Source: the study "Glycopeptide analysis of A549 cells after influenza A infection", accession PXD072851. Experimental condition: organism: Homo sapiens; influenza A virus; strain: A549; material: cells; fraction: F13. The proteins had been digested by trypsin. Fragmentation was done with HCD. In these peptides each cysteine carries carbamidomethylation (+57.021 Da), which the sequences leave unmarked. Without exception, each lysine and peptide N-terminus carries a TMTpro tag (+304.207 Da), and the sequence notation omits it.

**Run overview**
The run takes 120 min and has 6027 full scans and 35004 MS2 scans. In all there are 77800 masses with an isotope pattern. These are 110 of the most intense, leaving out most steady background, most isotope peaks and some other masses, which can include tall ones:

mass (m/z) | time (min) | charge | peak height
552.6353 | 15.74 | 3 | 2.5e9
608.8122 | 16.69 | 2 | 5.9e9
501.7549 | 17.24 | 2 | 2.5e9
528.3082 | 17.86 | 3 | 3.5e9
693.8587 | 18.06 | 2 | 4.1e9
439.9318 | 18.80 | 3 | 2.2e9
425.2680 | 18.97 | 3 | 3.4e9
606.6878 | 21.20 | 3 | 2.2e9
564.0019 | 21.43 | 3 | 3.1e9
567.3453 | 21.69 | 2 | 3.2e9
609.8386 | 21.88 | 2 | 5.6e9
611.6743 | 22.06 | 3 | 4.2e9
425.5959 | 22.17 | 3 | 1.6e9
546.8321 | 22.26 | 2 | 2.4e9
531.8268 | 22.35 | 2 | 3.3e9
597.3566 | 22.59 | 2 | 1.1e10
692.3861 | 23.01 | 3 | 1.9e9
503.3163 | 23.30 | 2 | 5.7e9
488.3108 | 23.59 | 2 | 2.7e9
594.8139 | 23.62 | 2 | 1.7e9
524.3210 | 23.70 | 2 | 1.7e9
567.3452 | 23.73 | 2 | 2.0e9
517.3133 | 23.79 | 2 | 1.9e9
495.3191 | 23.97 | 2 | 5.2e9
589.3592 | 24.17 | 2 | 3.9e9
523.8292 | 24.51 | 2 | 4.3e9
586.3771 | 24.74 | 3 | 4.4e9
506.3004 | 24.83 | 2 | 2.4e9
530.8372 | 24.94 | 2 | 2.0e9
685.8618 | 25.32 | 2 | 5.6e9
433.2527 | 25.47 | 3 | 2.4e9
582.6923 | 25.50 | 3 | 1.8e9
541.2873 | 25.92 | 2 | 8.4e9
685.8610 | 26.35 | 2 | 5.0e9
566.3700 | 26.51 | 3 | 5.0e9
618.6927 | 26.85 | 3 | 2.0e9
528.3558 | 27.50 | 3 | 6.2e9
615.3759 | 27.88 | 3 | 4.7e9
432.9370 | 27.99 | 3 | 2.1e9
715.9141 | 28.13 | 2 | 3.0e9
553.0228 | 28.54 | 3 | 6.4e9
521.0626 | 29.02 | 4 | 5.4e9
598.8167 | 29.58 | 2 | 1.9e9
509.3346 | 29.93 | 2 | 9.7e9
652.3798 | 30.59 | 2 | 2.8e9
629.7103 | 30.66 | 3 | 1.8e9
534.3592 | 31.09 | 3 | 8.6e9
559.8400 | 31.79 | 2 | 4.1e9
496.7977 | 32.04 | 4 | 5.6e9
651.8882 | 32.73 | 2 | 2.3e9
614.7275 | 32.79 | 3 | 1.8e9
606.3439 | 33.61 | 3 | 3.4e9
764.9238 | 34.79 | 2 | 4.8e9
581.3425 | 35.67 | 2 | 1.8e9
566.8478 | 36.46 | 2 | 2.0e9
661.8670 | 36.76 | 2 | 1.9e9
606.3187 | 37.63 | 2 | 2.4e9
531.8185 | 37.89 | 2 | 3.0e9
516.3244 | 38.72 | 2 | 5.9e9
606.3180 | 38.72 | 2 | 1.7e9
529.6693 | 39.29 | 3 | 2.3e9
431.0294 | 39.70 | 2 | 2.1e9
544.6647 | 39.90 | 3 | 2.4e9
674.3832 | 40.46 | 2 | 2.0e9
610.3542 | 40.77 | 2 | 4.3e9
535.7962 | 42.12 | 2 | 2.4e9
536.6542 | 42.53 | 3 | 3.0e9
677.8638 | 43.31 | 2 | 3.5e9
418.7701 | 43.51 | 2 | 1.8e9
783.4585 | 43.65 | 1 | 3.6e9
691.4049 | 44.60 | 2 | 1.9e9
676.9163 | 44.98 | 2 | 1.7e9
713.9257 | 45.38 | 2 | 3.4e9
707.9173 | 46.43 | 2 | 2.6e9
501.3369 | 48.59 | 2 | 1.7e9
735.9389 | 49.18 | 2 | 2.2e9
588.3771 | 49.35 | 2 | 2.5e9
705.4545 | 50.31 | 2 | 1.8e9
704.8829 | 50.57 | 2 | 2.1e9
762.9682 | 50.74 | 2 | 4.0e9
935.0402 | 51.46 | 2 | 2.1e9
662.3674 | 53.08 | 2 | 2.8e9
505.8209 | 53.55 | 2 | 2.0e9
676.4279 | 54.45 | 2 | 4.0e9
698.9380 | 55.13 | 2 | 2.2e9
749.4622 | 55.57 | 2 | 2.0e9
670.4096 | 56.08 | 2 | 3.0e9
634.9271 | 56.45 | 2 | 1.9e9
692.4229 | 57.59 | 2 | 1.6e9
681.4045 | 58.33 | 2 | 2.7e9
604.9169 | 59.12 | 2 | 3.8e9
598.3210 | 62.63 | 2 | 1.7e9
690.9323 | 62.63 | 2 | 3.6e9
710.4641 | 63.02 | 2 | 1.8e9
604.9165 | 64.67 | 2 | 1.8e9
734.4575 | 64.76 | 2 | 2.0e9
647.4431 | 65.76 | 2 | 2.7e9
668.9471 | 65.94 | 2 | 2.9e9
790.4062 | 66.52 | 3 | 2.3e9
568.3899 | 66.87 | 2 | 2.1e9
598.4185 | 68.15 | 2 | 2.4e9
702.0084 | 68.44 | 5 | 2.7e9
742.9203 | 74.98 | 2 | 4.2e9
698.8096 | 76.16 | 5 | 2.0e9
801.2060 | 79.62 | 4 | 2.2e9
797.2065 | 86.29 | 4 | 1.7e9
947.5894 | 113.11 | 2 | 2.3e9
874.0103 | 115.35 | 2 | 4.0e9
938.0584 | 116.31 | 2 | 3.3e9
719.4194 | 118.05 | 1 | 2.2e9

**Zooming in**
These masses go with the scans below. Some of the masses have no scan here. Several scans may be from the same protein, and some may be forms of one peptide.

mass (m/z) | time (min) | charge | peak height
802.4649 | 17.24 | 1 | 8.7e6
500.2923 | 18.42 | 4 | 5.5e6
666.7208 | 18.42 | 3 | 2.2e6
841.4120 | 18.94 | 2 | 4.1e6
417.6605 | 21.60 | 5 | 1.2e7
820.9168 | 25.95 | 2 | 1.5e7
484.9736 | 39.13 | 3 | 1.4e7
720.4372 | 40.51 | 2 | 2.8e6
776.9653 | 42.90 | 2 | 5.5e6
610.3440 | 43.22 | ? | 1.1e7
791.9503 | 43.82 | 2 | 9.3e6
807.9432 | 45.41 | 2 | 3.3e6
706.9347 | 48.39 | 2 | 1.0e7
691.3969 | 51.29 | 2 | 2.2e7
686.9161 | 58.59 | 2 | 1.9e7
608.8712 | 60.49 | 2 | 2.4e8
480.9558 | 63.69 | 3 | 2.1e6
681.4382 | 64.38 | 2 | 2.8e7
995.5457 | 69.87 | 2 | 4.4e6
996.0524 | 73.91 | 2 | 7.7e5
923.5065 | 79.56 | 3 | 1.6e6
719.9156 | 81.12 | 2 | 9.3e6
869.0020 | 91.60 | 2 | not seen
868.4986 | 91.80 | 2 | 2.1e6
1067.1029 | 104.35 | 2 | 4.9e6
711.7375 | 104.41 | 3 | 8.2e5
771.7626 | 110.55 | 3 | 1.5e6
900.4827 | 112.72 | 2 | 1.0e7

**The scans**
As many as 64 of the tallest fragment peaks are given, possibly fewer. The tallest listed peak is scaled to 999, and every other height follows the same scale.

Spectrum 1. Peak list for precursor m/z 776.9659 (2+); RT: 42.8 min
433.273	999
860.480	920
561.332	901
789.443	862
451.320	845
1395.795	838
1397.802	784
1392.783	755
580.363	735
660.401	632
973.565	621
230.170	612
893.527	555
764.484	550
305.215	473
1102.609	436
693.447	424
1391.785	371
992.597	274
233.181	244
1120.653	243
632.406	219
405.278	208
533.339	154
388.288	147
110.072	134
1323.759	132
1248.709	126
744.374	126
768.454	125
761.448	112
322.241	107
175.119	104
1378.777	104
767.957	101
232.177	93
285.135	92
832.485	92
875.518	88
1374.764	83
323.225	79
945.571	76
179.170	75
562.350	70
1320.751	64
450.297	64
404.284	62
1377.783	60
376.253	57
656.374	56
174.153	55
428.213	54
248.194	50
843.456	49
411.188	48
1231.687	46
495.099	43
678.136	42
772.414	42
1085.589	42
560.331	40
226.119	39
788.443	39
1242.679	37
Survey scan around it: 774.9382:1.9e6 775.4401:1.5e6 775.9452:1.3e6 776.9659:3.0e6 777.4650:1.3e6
Top candidate: QQVEAIEK [confident, 99%]
Protein: Coiled-coil domain-containing protein 91 (CCDC91, Q7Z6B0)
Annotation: b1 433.273 | b5 860.480 | b2 561.332 | b4 789.443 | y1 451.320 | y2 580.363 | b3 660.401 | b6 973.565 | y5 893.527 | y4 764.484 | tag ion 305.215 | b7 1102.609 | y3 693.447 | y6 992.597 | y7 1120.653 | a3 632.406 | a1 405.278 | a2 533.339 | prec-NH3^2+ 768.454 | a4 761.448 | prec-H2O^2+ 767.957 | a5 832.485 | y5-H2O 875.518 | a6 945.571 | y2-H2O 562.350 | int QVEA 428.213 | b5-NH3 843.456 | b4-NH3 772.414 | b7-NH3 1085.589

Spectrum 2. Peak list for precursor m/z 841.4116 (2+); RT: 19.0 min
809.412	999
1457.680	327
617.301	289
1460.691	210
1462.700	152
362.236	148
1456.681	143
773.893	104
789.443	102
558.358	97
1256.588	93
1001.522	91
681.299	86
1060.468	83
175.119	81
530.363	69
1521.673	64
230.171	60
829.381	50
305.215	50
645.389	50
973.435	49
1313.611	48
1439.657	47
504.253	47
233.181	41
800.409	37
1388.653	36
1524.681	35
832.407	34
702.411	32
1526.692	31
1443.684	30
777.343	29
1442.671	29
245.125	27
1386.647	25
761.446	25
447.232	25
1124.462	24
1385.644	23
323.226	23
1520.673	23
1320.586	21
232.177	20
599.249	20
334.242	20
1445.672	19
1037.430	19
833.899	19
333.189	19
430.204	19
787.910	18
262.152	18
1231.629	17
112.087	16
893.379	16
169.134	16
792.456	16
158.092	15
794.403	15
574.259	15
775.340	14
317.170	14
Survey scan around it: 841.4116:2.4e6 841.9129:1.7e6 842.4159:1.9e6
Top candidate: GPVSGSPDSM[Oxidation]NASR [confident, 99%]
Protein: Inhibitor of nuclear factor kappa-B kinase subunit beta (IKBKB, O14920)
Annotation: prec-CH4SO^2+ 809.412 | y6-CH4SO 617.301 | b1 362.236 | b6 789.443 | b3 558.358 | y13-CH4SO 1256.588 | b8 1001.522 | y6 681.299 | y11-CH4SO 1060.468 | y1 175.119 | a3 530.363 | y8-CH4SO 829.381 | tag ion 305.215 | b4 645.389 | y10-CH4SO 973.435 | prec-H2O^2+ 832.407 | b5 702.411 | y2-NH3 245.125 | a6 761.446 | y4 447.232 | y11 1124.462 | y13 1320.586 | a1 334.242 | y10 1037.430 | y3 333.189 | y4-NH3 430.204 | y2 262.152 | immonium R-NH3 112.087 | y8 893.379 | y1-NH3 158.092

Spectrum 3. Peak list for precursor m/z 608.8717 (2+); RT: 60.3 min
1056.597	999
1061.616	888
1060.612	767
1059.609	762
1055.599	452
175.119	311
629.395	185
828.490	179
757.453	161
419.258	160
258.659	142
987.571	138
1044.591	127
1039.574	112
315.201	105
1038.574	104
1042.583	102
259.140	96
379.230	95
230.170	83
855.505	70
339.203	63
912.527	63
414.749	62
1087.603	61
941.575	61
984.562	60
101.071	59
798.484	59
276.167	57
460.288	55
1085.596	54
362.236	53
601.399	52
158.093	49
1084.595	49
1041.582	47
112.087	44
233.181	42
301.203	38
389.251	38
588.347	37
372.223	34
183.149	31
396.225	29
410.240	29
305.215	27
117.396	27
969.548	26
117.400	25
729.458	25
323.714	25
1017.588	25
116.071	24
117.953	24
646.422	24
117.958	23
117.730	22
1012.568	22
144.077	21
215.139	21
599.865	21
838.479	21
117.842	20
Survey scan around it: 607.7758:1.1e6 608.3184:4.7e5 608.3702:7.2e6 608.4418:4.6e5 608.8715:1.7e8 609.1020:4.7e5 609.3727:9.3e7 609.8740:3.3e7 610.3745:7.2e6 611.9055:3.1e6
Top candidate: GGPLQALTR [confident, 99%]
Protein: Lamina-associated polypeptide 2, isoforms beta/gamma (TMPO, P42167)
Annotation: y1 175.119 | b4 629.395 | b6 828.490 | b5 757.453 | b2 419.258 | y2-NH3 259.140 | y8 855.505 | int PLQ 339.203 | b7 941.575 | immonium Q 101.071 | y7 798.484 | y2 276.167 | y4 460.288 | b1 362.236 | a4 601.399 | y1-NH3 158.093 | immonium R-NH3 112.087 | y3 389.251 | y5 588.347 | y3-NH3 372.223 | int GPLQ 396.225 | int PLQA 410.240 | tag ion 305.215 | a5 729.458 | prec-H2O^2+ 599.865 | y8-NH3 838.479

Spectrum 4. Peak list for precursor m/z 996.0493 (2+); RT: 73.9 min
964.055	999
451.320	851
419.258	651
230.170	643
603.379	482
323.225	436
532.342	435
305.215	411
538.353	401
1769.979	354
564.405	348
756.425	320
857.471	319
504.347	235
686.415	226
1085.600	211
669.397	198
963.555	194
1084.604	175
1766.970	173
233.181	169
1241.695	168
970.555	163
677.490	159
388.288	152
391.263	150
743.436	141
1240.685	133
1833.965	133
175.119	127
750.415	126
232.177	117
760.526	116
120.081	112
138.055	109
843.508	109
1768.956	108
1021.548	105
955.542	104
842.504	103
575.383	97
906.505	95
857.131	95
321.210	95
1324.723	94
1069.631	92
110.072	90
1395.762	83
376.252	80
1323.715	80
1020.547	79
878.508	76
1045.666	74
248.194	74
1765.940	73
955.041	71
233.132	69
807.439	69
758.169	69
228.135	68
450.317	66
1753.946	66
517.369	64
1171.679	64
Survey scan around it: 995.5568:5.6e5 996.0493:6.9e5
Top candidate: NLAM[Oxidation]GVNLTSMSK isolated at M+1 [fairly confident, 85%]; else another sequence or form [doubtful, 15%]
Protein: Proliferating cell nuclear antigen (PCNA, P12004)
Annotation: prec-CH4SO^2+ M+1 964.055 | y1 451.320 | b1 419.258 | b3 603.379 | b2 532.342 | tag ion 305.215 | y2 538.353 | y4 756.425 | y5 857.471 | a2 504.347 | b4-CH4SO 686.415 | y7 M+1 1085.600 | y3 669.397 | prec-CH4SO^2+ 963.555 | y7 1084.604 | y9 M+1 1241.695 | y6 970.555 | a1 391.263 | b5-CH4SO 743.436 | y9 1240.685 | b4 750.415 | b6-CH4SO M+1 843.508 | b7 M+1 1021.548 | b6-CH4SO 842.504 | a3 575.383 | b6 906.505 | b8-CH4SO 1069.631 | b7 1020.547 | a6 878.508 | b5 807.439

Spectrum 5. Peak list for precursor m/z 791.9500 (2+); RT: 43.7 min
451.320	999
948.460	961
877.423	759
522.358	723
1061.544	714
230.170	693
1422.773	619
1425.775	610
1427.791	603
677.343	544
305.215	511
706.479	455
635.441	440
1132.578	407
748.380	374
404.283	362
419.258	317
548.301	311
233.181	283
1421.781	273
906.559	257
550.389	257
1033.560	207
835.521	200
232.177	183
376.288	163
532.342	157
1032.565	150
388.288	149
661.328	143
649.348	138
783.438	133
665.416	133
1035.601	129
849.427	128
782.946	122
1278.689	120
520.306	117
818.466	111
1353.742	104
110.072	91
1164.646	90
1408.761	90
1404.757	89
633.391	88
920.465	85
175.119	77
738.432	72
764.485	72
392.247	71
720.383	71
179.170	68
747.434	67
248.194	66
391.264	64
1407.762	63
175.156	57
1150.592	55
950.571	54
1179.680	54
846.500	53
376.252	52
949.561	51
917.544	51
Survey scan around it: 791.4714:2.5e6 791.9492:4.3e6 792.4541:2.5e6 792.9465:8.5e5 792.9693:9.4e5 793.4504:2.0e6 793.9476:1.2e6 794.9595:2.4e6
Top candidate: NEEAEALAK [confident, 99%]
Protein: Ras-related protein Rab-23 (RAB23, Q9ULC3)
Annotation: y1 451.320 | b6 948.460 | b5 877.423 | y2 522.358 | b7 1061.544 | b3 677.343 | tag ion 305.215 | y4 706.479 | y3 635.441 | b8 1132.578 | b4 748.380 | b1 419.258 | b2 548.301 | y6 906.559 | y5 835.521 | a3 649.348 | prec-NH3^2+ 783.438 | y7 1035.601 | a5 849.427 | prec-H2O^2+ 782.946 | a2 520.306 | y8 1164.646 | a6 920.465 | a4 720.383 | a1 391.264
Probably co-isolated: VQTGQVDVK/2 at m/z 791.48, with b2 532.342 | y2 550.389 | b3 633.391 | y3 665.416 | y4 764.485 | b5 818.466 | b6 917.544 | y6 949.561 | b7 1032.565

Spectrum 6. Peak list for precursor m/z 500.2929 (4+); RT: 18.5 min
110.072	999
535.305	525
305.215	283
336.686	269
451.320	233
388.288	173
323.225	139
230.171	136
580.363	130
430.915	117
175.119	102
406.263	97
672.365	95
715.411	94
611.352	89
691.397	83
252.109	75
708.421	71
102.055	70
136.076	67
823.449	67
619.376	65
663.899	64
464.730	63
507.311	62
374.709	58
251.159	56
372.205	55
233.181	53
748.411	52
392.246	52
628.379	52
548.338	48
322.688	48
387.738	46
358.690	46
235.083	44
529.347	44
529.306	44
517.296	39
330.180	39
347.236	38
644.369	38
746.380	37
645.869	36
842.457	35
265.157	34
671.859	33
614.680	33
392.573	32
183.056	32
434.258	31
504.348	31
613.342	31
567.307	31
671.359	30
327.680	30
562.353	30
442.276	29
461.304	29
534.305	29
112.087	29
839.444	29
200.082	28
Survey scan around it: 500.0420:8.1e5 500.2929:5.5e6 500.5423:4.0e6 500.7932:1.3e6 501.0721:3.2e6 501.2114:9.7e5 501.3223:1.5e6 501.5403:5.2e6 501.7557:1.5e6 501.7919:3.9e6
Top candidate: TEHAKDQEK [confident, 99%]
Protein: Coiled-coil domain-containing protein 91 (CCDC91, Q7Z6B0)
Annotation: immonium H 110.072 | b2 535.305 | tag ion 305.215 | b3^2+ 336.686 | y1 451.320 | y2 580.363 | b6^3+ 430.915 | b1 406.263 | b3 672.365 | y3-NH3 691.397 | y3 708.421 | immonium E 102.055 | y4 823.449 | y5-H2O^2+ 619.376 | y6^2+ 663.899 | a2 507.311 | b4^2+ 372.205 | y5^2+ 628.379 | int KD 548.338 | b2-H2O 517.296 | a3 644.369 | b6^2+ 645.869 | b5^3+ 392.573 | int AK 504.348 | b3-H2O^2+ 327.680 | y2-H2O 562.353

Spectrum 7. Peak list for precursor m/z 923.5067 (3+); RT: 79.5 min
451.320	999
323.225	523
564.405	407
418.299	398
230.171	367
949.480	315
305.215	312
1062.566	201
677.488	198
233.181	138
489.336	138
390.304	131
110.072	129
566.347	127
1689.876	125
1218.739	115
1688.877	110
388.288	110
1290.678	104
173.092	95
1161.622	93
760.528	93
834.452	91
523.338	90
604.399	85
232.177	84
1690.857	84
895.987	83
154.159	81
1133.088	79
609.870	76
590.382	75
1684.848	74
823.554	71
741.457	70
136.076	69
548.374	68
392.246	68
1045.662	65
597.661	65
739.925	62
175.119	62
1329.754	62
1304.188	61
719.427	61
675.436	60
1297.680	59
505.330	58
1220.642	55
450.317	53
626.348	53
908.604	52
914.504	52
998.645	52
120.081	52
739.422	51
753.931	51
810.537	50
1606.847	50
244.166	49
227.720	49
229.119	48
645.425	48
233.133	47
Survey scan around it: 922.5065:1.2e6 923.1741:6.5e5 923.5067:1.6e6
Top candidate: IATEDDLVEMQGYKDK isolated at M+1 [confident, 99%]
Protein: Mitofusin-1 (MFN1, Q8IWA4)
Annotation: y1 451.320 | b1 418.299 | b6 949.480 | tag ion 305.215 | b7 1062.566 | b2 489.336 | a1 390.304 | y2 566.347 | y5 1218.739 | b9 1290.678 | int AT 173.092 | b8 1161.622 | b5 834.452 | y5^2+ 609.870 | b3 590.382 | immonium Y 136.076 | y7^2+ M+1 739.925 | y6-NH3 1329.754 | b4 719.427 | y3 998.645 | y7^2+ 739.422 | int DL 229.119

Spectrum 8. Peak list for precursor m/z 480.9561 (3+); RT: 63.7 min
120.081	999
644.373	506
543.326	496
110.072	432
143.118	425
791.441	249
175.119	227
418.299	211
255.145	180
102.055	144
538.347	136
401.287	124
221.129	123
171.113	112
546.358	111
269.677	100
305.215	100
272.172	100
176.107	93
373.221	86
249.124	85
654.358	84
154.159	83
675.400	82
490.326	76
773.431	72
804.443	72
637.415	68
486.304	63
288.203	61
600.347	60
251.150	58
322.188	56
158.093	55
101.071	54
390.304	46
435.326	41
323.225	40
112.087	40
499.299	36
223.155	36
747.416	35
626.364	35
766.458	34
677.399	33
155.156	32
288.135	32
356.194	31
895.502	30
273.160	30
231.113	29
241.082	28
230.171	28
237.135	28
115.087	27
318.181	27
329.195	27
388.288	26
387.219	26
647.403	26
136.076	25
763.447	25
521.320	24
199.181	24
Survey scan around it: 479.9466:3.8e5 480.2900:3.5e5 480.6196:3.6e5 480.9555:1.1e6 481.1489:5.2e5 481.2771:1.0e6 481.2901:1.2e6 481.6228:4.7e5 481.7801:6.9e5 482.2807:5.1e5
Top candidate: LQEEVHLLR [confident, 99%]
Protein: Kazrin (KAZN, Q674X7)
Annotation: immonium H 110.072 | y1 175.119 | b1 418.299 | immonium E 102.055 | y4 538.347 | y3 401.287 | b2 546.358 | y4^2+ 269.677 | tag ion 305.215 | b3 675.400 | b4 804.443 | y5 637.415 | y2 288.203 | y1-NH3 158.093 | immonium Q 101.071 | a1 390.304 | immonium R-NH3 112.087 | y6 766.458 | y7 895.502 | a3 647.403 | y4-NH3 521.320

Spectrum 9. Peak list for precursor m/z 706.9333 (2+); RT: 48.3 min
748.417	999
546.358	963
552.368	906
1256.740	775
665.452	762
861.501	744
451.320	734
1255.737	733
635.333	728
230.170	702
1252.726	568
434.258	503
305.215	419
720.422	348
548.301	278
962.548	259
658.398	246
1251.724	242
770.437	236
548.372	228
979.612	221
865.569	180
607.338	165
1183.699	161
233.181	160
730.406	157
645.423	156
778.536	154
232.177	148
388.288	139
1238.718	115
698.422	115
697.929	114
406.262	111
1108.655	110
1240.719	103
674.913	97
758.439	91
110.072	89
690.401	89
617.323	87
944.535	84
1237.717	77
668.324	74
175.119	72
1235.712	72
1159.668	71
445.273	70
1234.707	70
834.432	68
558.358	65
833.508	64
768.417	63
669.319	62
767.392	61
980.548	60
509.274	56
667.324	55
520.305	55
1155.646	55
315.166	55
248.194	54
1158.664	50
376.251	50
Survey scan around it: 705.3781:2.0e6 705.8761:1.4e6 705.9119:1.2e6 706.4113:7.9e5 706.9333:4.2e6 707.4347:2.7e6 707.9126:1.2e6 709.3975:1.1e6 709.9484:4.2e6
Top candidate: ENSIITK [confident, 99%]
Protein: Pre-mRNA-splicing factor SLU7 (SLU7, O95391)
Annotation: b4 748.417 | y2 552.368 | y3 665.452 | b5 861.501 | y1 451.320 | b3 635.333 | b1 434.258 | tag ion 305.215 | a4 720.422 | b2 548.301 | b6 962.548 | y6 979.612 | y5 865.569 | a3 607.338 | b4-H2O 730.406 | y4 778.536 | prec-NH3^2+ 698.422 | prec-H2O^2+ 697.929 | a1 406.262 | b3-H2O 617.323 | b6-H2O 944.535 | a5 833.508 | a2 520.305 | int NSI 315.166

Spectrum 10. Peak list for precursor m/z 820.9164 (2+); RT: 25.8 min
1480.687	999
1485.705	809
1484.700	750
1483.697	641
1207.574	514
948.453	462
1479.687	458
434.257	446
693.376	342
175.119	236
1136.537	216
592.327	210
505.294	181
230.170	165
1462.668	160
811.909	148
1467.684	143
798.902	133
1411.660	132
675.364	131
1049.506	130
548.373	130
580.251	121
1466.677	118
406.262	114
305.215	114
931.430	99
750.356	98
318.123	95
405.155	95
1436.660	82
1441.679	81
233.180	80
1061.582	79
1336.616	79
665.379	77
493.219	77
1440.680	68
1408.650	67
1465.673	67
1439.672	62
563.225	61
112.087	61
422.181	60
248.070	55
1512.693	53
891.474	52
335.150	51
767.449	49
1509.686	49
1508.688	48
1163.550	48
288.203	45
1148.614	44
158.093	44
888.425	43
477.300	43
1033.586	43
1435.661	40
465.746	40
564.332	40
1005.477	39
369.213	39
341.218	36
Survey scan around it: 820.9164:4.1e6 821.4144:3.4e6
Top candidate: EASTPTGISASCR [confident, 99%]
Protein: Lamina-associated polypeptide 2, isoforms beta/gamma (TMPO, P42167)
Annotation: y12 1207.574 | y9 948.453 | b1 434.257 | b4 693.376 | y1 175.119 | y11 1136.537 | b3 592.327 | b2 505.294 | prec-H2O^2+ 811.909 | b4-H2O 675.364 | y10 1049.506 | y5 580.251 | a1 406.262 | tag ion 305.215 | y9-NH3 931.430 | y7 750.356 | y2-NH3 318.123 | y3-NH3 405.155 | b8 1061.582 | a4 665.379 | y4 493.219 | y5-NH3 563.225 | immonium R-NH3 112.087 | y3 422.181 | int SC 248.070 | b6 891.474 | y2 335.150 | b9 1148.614 | y1-NH3 158.093 | a2 477.300 | a8 1033.586 | a3 564.332 | int PTGI 369.213

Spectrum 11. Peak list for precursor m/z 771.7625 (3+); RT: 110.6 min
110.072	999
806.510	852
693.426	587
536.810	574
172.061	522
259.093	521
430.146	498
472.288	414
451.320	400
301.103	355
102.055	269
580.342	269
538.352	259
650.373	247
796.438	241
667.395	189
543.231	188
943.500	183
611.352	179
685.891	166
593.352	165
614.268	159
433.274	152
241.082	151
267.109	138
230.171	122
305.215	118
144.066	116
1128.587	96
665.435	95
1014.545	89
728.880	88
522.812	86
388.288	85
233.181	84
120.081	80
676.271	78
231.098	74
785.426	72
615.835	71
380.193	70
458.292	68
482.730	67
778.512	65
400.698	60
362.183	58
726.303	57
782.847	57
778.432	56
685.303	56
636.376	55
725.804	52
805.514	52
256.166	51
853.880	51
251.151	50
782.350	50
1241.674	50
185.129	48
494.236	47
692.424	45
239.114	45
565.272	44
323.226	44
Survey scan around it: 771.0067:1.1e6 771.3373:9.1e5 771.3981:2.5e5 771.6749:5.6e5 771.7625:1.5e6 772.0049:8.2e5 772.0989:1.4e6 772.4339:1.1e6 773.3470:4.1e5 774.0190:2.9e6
Top candidate: QFLIHELNAFEESK [confident, 99%]
Protein: Centrosomal protein 20 (CEP20, Q96NB1)
Annotation: immonium H 110.072 | b4 806.510 | b3 693.426 | b6^2+ 536.810 | int EE 259.093 | b5^2+ 472.288 | y1 451.320 | immonium E 102.055 | b2 580.342 | y2 538.352 | b8^2+ 650.373 | y4 796.438 | y3 667.395 | y5 943.500 | b9^2+ 685.891 | b7^2+ 593.352 | b1 433.274 | int EE-H2O 241.082 | int HE 267.109 | tag ion 305.215 | y7 1128.587 | a3 665.435 | y6 1014.545 | immonium F 120.081 | int EE-CO 231.098 | int IHE 380.193 | a4 778.512 | int IHE-H2O 362.183 | y4-H2O 778.432 | int IH 251.151 | y8 1241.674 | int HELN 494.236 | int HE-CO 239.114

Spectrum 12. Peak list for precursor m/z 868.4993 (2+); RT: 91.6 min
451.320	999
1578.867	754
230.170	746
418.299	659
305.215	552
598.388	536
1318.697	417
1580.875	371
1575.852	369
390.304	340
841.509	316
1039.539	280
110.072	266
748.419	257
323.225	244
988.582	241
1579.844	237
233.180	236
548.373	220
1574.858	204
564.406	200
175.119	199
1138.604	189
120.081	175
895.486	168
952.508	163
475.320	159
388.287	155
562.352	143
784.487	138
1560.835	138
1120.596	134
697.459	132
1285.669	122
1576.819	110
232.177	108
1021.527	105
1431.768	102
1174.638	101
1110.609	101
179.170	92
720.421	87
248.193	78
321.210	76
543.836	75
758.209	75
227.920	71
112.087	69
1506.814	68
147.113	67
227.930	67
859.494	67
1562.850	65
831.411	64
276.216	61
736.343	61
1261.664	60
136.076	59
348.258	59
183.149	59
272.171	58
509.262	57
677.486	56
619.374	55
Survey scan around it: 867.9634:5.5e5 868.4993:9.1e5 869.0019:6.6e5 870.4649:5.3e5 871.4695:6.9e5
Top candidate: IGSGEFGSVFK [confident, 99%]
Protein: Wee1-like protein kinase (WEE1, P30291)
Annotation: y1 451.320 | b1 418.299 | tag ion 305.215 | y2 598.388 | y10 1318.697 | a1 390.304 | y5 841.509 | b8 1039.539 | b5 748.419 | y6 988.582 | b9 1138.604 | immonium F 120.081 | b6 895.486 | b7 952.508 | b2 475.320 | b3 562.352 | y4 784.487 | b9-H2O 1120.596 | y3 697.459 | b10 1285.669 | b8-H2O 1021.527 | y8 1174.638 | a9 1110.609 | a5 720.421 | prec-H2O^2+ 859.494 | y9 1261.664 | b4 619.374

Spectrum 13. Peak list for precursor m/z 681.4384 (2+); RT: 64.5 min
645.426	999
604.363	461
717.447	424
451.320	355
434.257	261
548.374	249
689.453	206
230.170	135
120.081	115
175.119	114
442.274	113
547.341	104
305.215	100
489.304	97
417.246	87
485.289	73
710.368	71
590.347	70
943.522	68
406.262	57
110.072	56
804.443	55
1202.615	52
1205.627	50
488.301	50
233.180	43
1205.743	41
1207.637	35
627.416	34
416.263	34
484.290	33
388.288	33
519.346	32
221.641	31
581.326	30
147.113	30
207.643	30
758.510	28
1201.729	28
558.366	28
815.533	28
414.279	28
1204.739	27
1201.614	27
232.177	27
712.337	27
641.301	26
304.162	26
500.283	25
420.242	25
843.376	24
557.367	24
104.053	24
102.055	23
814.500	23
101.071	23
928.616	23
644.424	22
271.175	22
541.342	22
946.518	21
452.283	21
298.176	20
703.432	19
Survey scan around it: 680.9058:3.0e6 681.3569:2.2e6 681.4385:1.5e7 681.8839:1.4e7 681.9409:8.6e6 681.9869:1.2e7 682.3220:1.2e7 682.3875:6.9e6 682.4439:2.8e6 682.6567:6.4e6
Top candidate: ELGLPPK [confident, 99%]
Protein: Large ribosomal subunit protein uL3m (MRPL3, P09001)
Annotation: y3 645.426 | b3 604.363 | b4 717.447 | y1 451.320 | b1 434.257 | y2 548.374 | a4 689.453 | b2 547.341 | tag ion 305.215 | a1 406.262 | y3-H2O 627.416 | a2 519.346 | y4 758.510 | y5 815.533 | immonium E 102.055 | b5 814.500 | y6 928.616
Probably co-isolated: DAVIQDLER/2 at m/z 681.88, with y1 175.119 | y2 304.162 | y3 417.246 | b3 590.347 | b4 703.432 | y8 943.522 | b6 946.518

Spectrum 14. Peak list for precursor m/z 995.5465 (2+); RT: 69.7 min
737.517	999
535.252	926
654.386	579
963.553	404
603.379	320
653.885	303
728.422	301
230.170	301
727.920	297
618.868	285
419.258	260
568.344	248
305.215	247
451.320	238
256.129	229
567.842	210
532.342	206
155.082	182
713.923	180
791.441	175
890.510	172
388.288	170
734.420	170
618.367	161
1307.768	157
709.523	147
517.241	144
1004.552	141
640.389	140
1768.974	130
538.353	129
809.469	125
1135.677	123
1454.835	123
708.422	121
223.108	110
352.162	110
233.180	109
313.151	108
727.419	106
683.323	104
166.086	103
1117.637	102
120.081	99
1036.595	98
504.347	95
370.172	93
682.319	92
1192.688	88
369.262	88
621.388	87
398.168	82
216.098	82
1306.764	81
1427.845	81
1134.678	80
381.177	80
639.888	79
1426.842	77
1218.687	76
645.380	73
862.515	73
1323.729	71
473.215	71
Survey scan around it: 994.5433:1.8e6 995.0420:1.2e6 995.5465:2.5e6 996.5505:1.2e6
Top candidate: NLAMGVNLTSM[Oxidation]SK [fairly confident, 90%]
Protein: Proliferating cell nuclear antigen (PCNA, P12004)
Annotation: prec-CH4SO^2+ 963.553 | b3 603.379 | b1 419.258 | tag ion 305.215 | y1 451.320 | b2 532.342 | b5 791.441 | b6 890.510 | b4 734.420 | b7 1004.552 | y2 538.353 | y5-CH4SO 809.469 | y4-CH4SO 708.422 | b8 1117.637 | y7-CH4SO 1036.595 | a2 504.347 | y9-CH4SO 1192.688 | y3-CH4SO 621.388 | b9 1218.687 | a6 862.515 | y10-CH4SO 1323.729

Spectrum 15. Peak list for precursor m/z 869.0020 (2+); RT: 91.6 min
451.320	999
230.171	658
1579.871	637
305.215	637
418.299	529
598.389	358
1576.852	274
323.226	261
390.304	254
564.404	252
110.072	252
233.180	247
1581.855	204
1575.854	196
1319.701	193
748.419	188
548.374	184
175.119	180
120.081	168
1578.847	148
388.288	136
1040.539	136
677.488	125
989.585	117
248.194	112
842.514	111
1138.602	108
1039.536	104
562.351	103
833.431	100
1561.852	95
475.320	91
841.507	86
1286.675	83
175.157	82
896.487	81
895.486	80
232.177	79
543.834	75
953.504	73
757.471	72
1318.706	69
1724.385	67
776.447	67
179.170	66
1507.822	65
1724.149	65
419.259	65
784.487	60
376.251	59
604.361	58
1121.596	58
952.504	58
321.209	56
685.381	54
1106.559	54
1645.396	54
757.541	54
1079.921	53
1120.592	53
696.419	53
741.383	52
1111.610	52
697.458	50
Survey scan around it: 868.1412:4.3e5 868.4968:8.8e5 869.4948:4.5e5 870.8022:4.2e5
Top candidate: IGSGEFGSVFK isolated at M+1 [confident, 99%]
Protein: Wee1-like protein kinase (WEE1, P30291)
Annotation: y1 451.320 | tag ion 305.215 | b1 418.299 | y2 598.389 | a1 390.304 | y10 M+1 1319.701 | b5 748.419 | immonium F 120.081 | b8 M+1 1040.539 | y5 M+1 842.514 | b9 1138.602 | b8 1039.536 | b3 562.351 | b2 475.320 | y5 841.507 | b6 M+1 896.487 | b6 895.486 | b7 M+1 953.504 | y10 1318.706 | y4 784.487 | b9-H2O M+1 1121.596 | b7 952.504 | b9-H2O 1120.592 | y3 697.458

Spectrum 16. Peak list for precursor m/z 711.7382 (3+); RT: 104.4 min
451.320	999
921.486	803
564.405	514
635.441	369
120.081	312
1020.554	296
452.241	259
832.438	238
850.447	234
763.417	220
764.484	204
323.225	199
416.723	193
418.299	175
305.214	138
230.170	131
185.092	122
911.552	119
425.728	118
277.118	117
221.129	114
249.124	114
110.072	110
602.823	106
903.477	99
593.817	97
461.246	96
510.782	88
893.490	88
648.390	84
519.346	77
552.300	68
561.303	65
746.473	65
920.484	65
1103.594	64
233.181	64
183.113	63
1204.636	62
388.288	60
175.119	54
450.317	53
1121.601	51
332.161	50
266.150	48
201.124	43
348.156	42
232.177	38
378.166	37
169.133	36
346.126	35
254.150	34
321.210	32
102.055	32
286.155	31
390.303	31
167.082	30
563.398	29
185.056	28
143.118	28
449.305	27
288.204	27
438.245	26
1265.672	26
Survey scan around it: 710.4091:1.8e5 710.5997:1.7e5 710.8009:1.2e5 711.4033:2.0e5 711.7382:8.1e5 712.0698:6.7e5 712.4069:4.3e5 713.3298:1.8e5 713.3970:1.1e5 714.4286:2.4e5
Top candidate: ITEDSAVTTFEALK [confident, 99%]
Protein: E3 ubiquitin-protein ligase RNF220 (RNF220, Q5VTB9)
Annotation: y1 451.320 | b6 921.486 | y2 564.405 | y3 635.441 | immonium F 120.081 | b7 1020.554 | b5-H2O 832.438 | b5 850.447 | b4 763.417 | y4 764.484 | b1 418.299 | tag ion 305.214 | y5 911.552 | int FE 277.118 | int TF-CO 221.129 | int TF 249.124 | b6-H2O 903.477 | a6 893.490 | b3 648.390 | b2 519.346 | y4-H2O 746.473 | b8-H2O 1103.594 | int VT-H2O 183.113 | b9-H2O 1204.636 | b8 1121.601 | int VT 201.124 | int FEA 348.156 | int TFE 378.166 | int TED 346.126 | immonium E 102.055 | a1 390.303

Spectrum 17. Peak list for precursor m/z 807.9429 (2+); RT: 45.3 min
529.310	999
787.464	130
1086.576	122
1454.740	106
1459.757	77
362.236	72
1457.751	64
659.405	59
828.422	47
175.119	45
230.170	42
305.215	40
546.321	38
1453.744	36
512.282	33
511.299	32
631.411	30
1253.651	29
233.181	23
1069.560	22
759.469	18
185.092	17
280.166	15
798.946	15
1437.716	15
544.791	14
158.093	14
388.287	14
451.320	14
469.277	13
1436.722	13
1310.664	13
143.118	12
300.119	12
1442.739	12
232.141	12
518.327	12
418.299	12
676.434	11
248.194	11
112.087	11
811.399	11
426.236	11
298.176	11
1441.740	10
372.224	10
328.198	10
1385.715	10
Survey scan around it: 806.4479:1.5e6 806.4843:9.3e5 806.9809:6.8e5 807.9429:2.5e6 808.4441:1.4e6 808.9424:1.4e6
Top candidate: GPSLQPSDPSLGR [confident, 99%]
Protein: Centrosomal protein 20 (CEP20, Q96NB1)
Annotation: y5 529.310 | b5 787.464 | b8 1086.576 | b1 362.236 | b4 659.405 | y8 828.422 | y1 175.119 | tag ion 305.215 | b3 546.321 | y5-NH3 512.282 | y5-H2O 511.299 | a4 631.411 | y12 1253.651 | y10 1069.560 | a5 759.469 | int PS 185.092 | int PSL-H2O 280.166 | y1-NH3 158.093 | int PSD 300.119 | y2 232.141 | a3 518.327 | immonium R-NH3 112.087 | y8-NH3 811.399 | int PSLQ 426.236 | int PSL 298.176 | y3-NH3 328.198

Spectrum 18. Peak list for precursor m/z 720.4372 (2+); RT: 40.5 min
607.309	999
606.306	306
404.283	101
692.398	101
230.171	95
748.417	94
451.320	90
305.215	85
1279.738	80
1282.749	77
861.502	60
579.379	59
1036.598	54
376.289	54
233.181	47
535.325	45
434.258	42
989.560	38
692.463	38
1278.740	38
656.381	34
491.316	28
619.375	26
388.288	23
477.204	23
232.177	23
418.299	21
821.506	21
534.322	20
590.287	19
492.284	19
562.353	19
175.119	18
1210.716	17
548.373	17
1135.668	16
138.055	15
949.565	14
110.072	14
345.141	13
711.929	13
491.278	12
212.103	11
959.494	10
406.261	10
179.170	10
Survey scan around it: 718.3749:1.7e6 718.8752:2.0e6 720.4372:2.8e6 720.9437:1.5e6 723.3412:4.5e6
Top candidate: VSQEIQK [confident, 99%]
Protein: Coiled-coil domain-containing protein 91 (CCDC91, Q7Z6B0)
Annotation: b1 404.283 | b4 748.417 | y1 451.320 | tag ion 305.215 | b5 861.502 | y2 579.379 | y6 1036.598 | a1 376.289 | b6 989.560 | y3 692.463 | b2 491.316 | b3 619.375 | y4 821.506 | y2-NH3 562.353 | y5 949.565 | int SQE 345.141 | prec-NH3^2+ 711.929

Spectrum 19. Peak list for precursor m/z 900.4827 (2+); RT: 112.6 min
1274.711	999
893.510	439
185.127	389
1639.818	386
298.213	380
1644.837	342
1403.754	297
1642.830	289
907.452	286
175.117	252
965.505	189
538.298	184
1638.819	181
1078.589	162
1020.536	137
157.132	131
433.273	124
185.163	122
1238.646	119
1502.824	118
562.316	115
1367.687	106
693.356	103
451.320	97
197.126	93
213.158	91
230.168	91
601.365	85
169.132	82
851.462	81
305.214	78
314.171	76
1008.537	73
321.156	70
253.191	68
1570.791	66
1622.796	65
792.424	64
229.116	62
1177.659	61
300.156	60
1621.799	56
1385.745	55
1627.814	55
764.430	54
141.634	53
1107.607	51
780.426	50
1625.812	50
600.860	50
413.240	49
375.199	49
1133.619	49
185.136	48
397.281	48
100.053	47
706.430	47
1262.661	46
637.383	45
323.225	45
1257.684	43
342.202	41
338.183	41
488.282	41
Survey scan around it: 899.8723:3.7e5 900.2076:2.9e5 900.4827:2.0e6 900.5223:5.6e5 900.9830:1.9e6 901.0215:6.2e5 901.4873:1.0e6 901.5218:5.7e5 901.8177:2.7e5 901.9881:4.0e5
Top candidate: QEMVDIIETVYR [confident, 99%]
Protein: Thioredoxin-like protein 4A (TXNL4A, P83876)
Annotation: y7 893.510 | b5 907.452 | y1 175.117 | y4 538.298 | b6 1020.536 | b1 433.273 | y10 1238.646 | b2 562.316 | y11 1367.687 | b3 693.356 | tag ion 305.214 | y8 1008.537 | y2-NH3 321.156 | b4 792.424 | a4 764.430 | y9 1107.607 | y6 780.426 | b7 1133.619 | b8 1262.661 | int DII 342.202 | y2 338.183

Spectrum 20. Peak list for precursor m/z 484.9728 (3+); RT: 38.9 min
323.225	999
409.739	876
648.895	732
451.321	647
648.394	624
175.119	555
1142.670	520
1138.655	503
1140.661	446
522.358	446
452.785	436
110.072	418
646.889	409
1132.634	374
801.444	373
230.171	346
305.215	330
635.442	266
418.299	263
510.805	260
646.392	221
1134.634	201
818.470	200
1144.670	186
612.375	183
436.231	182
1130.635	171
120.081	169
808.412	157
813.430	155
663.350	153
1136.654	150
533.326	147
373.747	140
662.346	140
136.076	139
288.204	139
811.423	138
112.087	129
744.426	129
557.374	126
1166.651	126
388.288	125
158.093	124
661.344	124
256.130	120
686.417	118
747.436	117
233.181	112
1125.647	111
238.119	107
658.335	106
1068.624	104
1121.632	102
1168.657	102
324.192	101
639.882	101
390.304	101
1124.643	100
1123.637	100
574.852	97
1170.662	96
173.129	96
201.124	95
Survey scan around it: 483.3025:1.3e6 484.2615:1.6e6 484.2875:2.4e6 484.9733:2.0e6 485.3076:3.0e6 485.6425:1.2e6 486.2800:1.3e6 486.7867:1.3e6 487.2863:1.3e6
Top candidate: IREDIAK [confident, 98%]
Protein: Pre-mRNA-splicing factor SLU7 (SLU7, O95391)
Annotation: b4^2+ 409.739 | y1 451.321 | y2 522.358 | b4-NH3 801.444 | tag ion 305.215 | y3 635.442 | b1 418.299 | b4 818.470 | immonium R-NH3 112.087 | b2-NH3 557.374 | b3-NH3 686.417 | a1 390.304

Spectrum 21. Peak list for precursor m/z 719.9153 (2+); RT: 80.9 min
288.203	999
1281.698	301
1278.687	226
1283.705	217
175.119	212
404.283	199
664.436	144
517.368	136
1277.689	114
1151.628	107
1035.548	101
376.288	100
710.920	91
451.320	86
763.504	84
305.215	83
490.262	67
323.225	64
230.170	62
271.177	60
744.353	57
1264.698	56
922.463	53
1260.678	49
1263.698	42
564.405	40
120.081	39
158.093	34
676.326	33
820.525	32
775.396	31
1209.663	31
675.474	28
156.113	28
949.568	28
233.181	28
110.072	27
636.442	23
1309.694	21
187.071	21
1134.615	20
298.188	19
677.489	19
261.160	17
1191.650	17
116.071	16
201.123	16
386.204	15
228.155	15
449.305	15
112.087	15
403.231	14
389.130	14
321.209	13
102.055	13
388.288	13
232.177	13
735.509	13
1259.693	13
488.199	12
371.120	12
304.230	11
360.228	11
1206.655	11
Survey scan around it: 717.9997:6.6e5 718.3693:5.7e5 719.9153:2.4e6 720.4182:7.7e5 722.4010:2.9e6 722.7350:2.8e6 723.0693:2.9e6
Top candidate: VLFVGESDIR [confident, 99%]
Protein: HCLS1-binding protein 3 (HS1BP3, Q53T59)
Annotation: y2 288.203 | y1 175.119 | b1 404.283 | b3 664.436 | b2 517.368 | b8 1151.628 | y9 1035.548 | a1 376.288 | b4 763.504 | tag ion 305.215 | y4 490.262 | y2-NH3 271.177 | y8 922.463 | immonium F 120.081 | y1-NH3 158.093 | y6 676.326 | b5 820.525 | y7 775.396 | b6 949.568 | a3 636.442 | int GE 187.071 | int LF 261.160 | y3-NH3 386.204 | immonium R-NH3 112.087 | y3 403.231 | int GESD 389.130 | immonium E 102.055 | a4 735.509 | int LFV 360.228

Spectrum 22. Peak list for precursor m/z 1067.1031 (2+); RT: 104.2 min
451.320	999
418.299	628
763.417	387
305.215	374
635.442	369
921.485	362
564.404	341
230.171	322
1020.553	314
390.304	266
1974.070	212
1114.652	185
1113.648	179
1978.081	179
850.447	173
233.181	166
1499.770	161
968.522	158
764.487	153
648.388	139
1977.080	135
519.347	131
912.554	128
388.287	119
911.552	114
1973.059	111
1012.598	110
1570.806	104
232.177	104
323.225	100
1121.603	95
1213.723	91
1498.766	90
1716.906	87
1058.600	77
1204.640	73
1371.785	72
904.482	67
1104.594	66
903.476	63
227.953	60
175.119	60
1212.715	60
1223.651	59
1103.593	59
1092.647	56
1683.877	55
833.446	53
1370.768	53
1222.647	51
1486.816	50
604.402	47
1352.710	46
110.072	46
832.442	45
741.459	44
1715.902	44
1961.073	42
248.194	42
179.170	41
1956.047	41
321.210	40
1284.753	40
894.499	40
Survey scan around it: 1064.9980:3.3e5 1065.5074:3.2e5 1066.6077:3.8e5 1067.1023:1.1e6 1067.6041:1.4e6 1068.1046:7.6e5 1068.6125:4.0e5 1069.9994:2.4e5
Same neutral mass as scan 16, in a different charge state and at about the same time. The peaks in common include scan 16's b6, b7, b8, y1, y2, y3, y4 and y5.
Top candidate: ITEDSAVTTFEALK [confident, 99%]
Protein: E3 ubiquitin-protein ligase RNF220 (RNF220, Q5VTB9)
Annotation: y1 451.320 | b1 418.299 | b4 763.417 | tag ion 305.215 | y3 635.442 | b6 921.485 | y2 564.404 | b7 1020.553 | a1 390.304 | y7 M+1 1114.652 | y7 1113.648 | b5 850.447 | b11 M+1 1499.770 | y4 764.487 | b3 648.388 | b2 519.347 | y5 M+1 912.554 | y5 911.552 | y6 1012.598 | b8 1121.603 | b11 1498.766 | y13 M+1 1716.906 | b9-H2O 1204.640 | b6-H2O M+1 904.482 | b8-H2O M+1 1104.594 | b6-H2O 903.476 | y8 1212.715 | b9 M+1 1223.651 | b8-H2O 1103.593 | b9 1222.647 | b5-H2O 832.442 | y13 1715.902

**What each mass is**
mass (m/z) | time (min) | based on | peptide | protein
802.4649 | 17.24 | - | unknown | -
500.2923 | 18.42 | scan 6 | TEHAKDQEK | CCDC91
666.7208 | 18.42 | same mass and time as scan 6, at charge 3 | TEHAKDQEK | CCDC91
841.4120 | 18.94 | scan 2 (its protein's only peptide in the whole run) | GPVSGSPDSM[Oxidation]NASR | IKBKB (rests on one peptide)
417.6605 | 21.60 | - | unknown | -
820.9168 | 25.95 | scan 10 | EASTPTGISASCR | TMPO
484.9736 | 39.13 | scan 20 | IREDIAK | SLU7
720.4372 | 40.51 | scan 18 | VSQEIQK | CCDC91
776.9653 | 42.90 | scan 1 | QQVEAIEK | CCDC91
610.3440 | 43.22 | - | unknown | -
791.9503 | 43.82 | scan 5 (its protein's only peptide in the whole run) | NEEAEALAK | RAB23 (rests on one peptide)
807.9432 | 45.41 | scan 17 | GPSLQPSDPSLGR | CEP20
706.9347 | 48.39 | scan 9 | ENSIITK | SLU7
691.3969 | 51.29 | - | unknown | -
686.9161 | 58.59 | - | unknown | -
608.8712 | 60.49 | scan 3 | GGPLQALTR | TMPO
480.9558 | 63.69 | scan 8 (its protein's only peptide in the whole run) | LQEEVHLLR | KAZN (rests on one peptide)
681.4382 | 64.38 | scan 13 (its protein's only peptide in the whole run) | ELGLPPK | MRPL3 (rests on one peptide)
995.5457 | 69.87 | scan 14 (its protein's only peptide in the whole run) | NLAMGVNLTSM[Oxidation]SK | PCNA (rests on one peptide)
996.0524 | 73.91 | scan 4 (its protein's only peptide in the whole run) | NLAM[Oxidation]GVNLTSMSK isolated at M+1 | PCNA (rests on one peptide)
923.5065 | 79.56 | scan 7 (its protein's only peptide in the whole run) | IATEDDLVEMQGYKDK isolated at M+1 | MFN1 (rests on one peptide)
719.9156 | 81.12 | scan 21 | VLFVGESDIR | HS1BP3
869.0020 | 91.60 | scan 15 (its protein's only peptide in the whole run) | IGSGEFGSVFK isolated at M+1 | WEE1 (rests on one peptide)
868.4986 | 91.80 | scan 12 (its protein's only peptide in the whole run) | IGSGEFGSVFK | WEE1 (rests on one peptide)
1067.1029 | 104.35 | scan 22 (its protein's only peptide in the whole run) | ITEDSAVTTFEALK | RNF220 (rests on one peptide)
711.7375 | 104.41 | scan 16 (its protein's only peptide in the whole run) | ITEDSAVTTFEALK | RNF220 (rests on one peptide)
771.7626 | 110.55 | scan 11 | QFLIHELNAFEESK | CEP20
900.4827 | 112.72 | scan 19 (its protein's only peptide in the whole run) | QEMVDIIETVYR | TXNL4A (rests on one peptide)

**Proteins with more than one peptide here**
- Scans 1, 6 and 18: 3 peptides of Coiled-coil domain-containing protein 91 (CCDC91, Q7Z6B0). These scans cover residues 227-234 and 342-357 of its 441 residues.
- Scans 3 and 10: 2 peptides of Lamina-associated polypeptide 2, isoforms beta/gamma (TMPO, P42167). These scans cover residues 240-248 and 352-364 of its 454 residues.
- Scans 9 and 20: 2 peptides of Pre-mRNA-splicing factor SLU7 (SLU7, O95391). These scans cover residues 108-114 and 267-273 of its 586 residues.
- Scans 11 and 17: 2 peptides of Centrosomal protein 20 (CEP20, Q96NB1). These scans cover residues 87-100 and 129-141 of its 174 residues.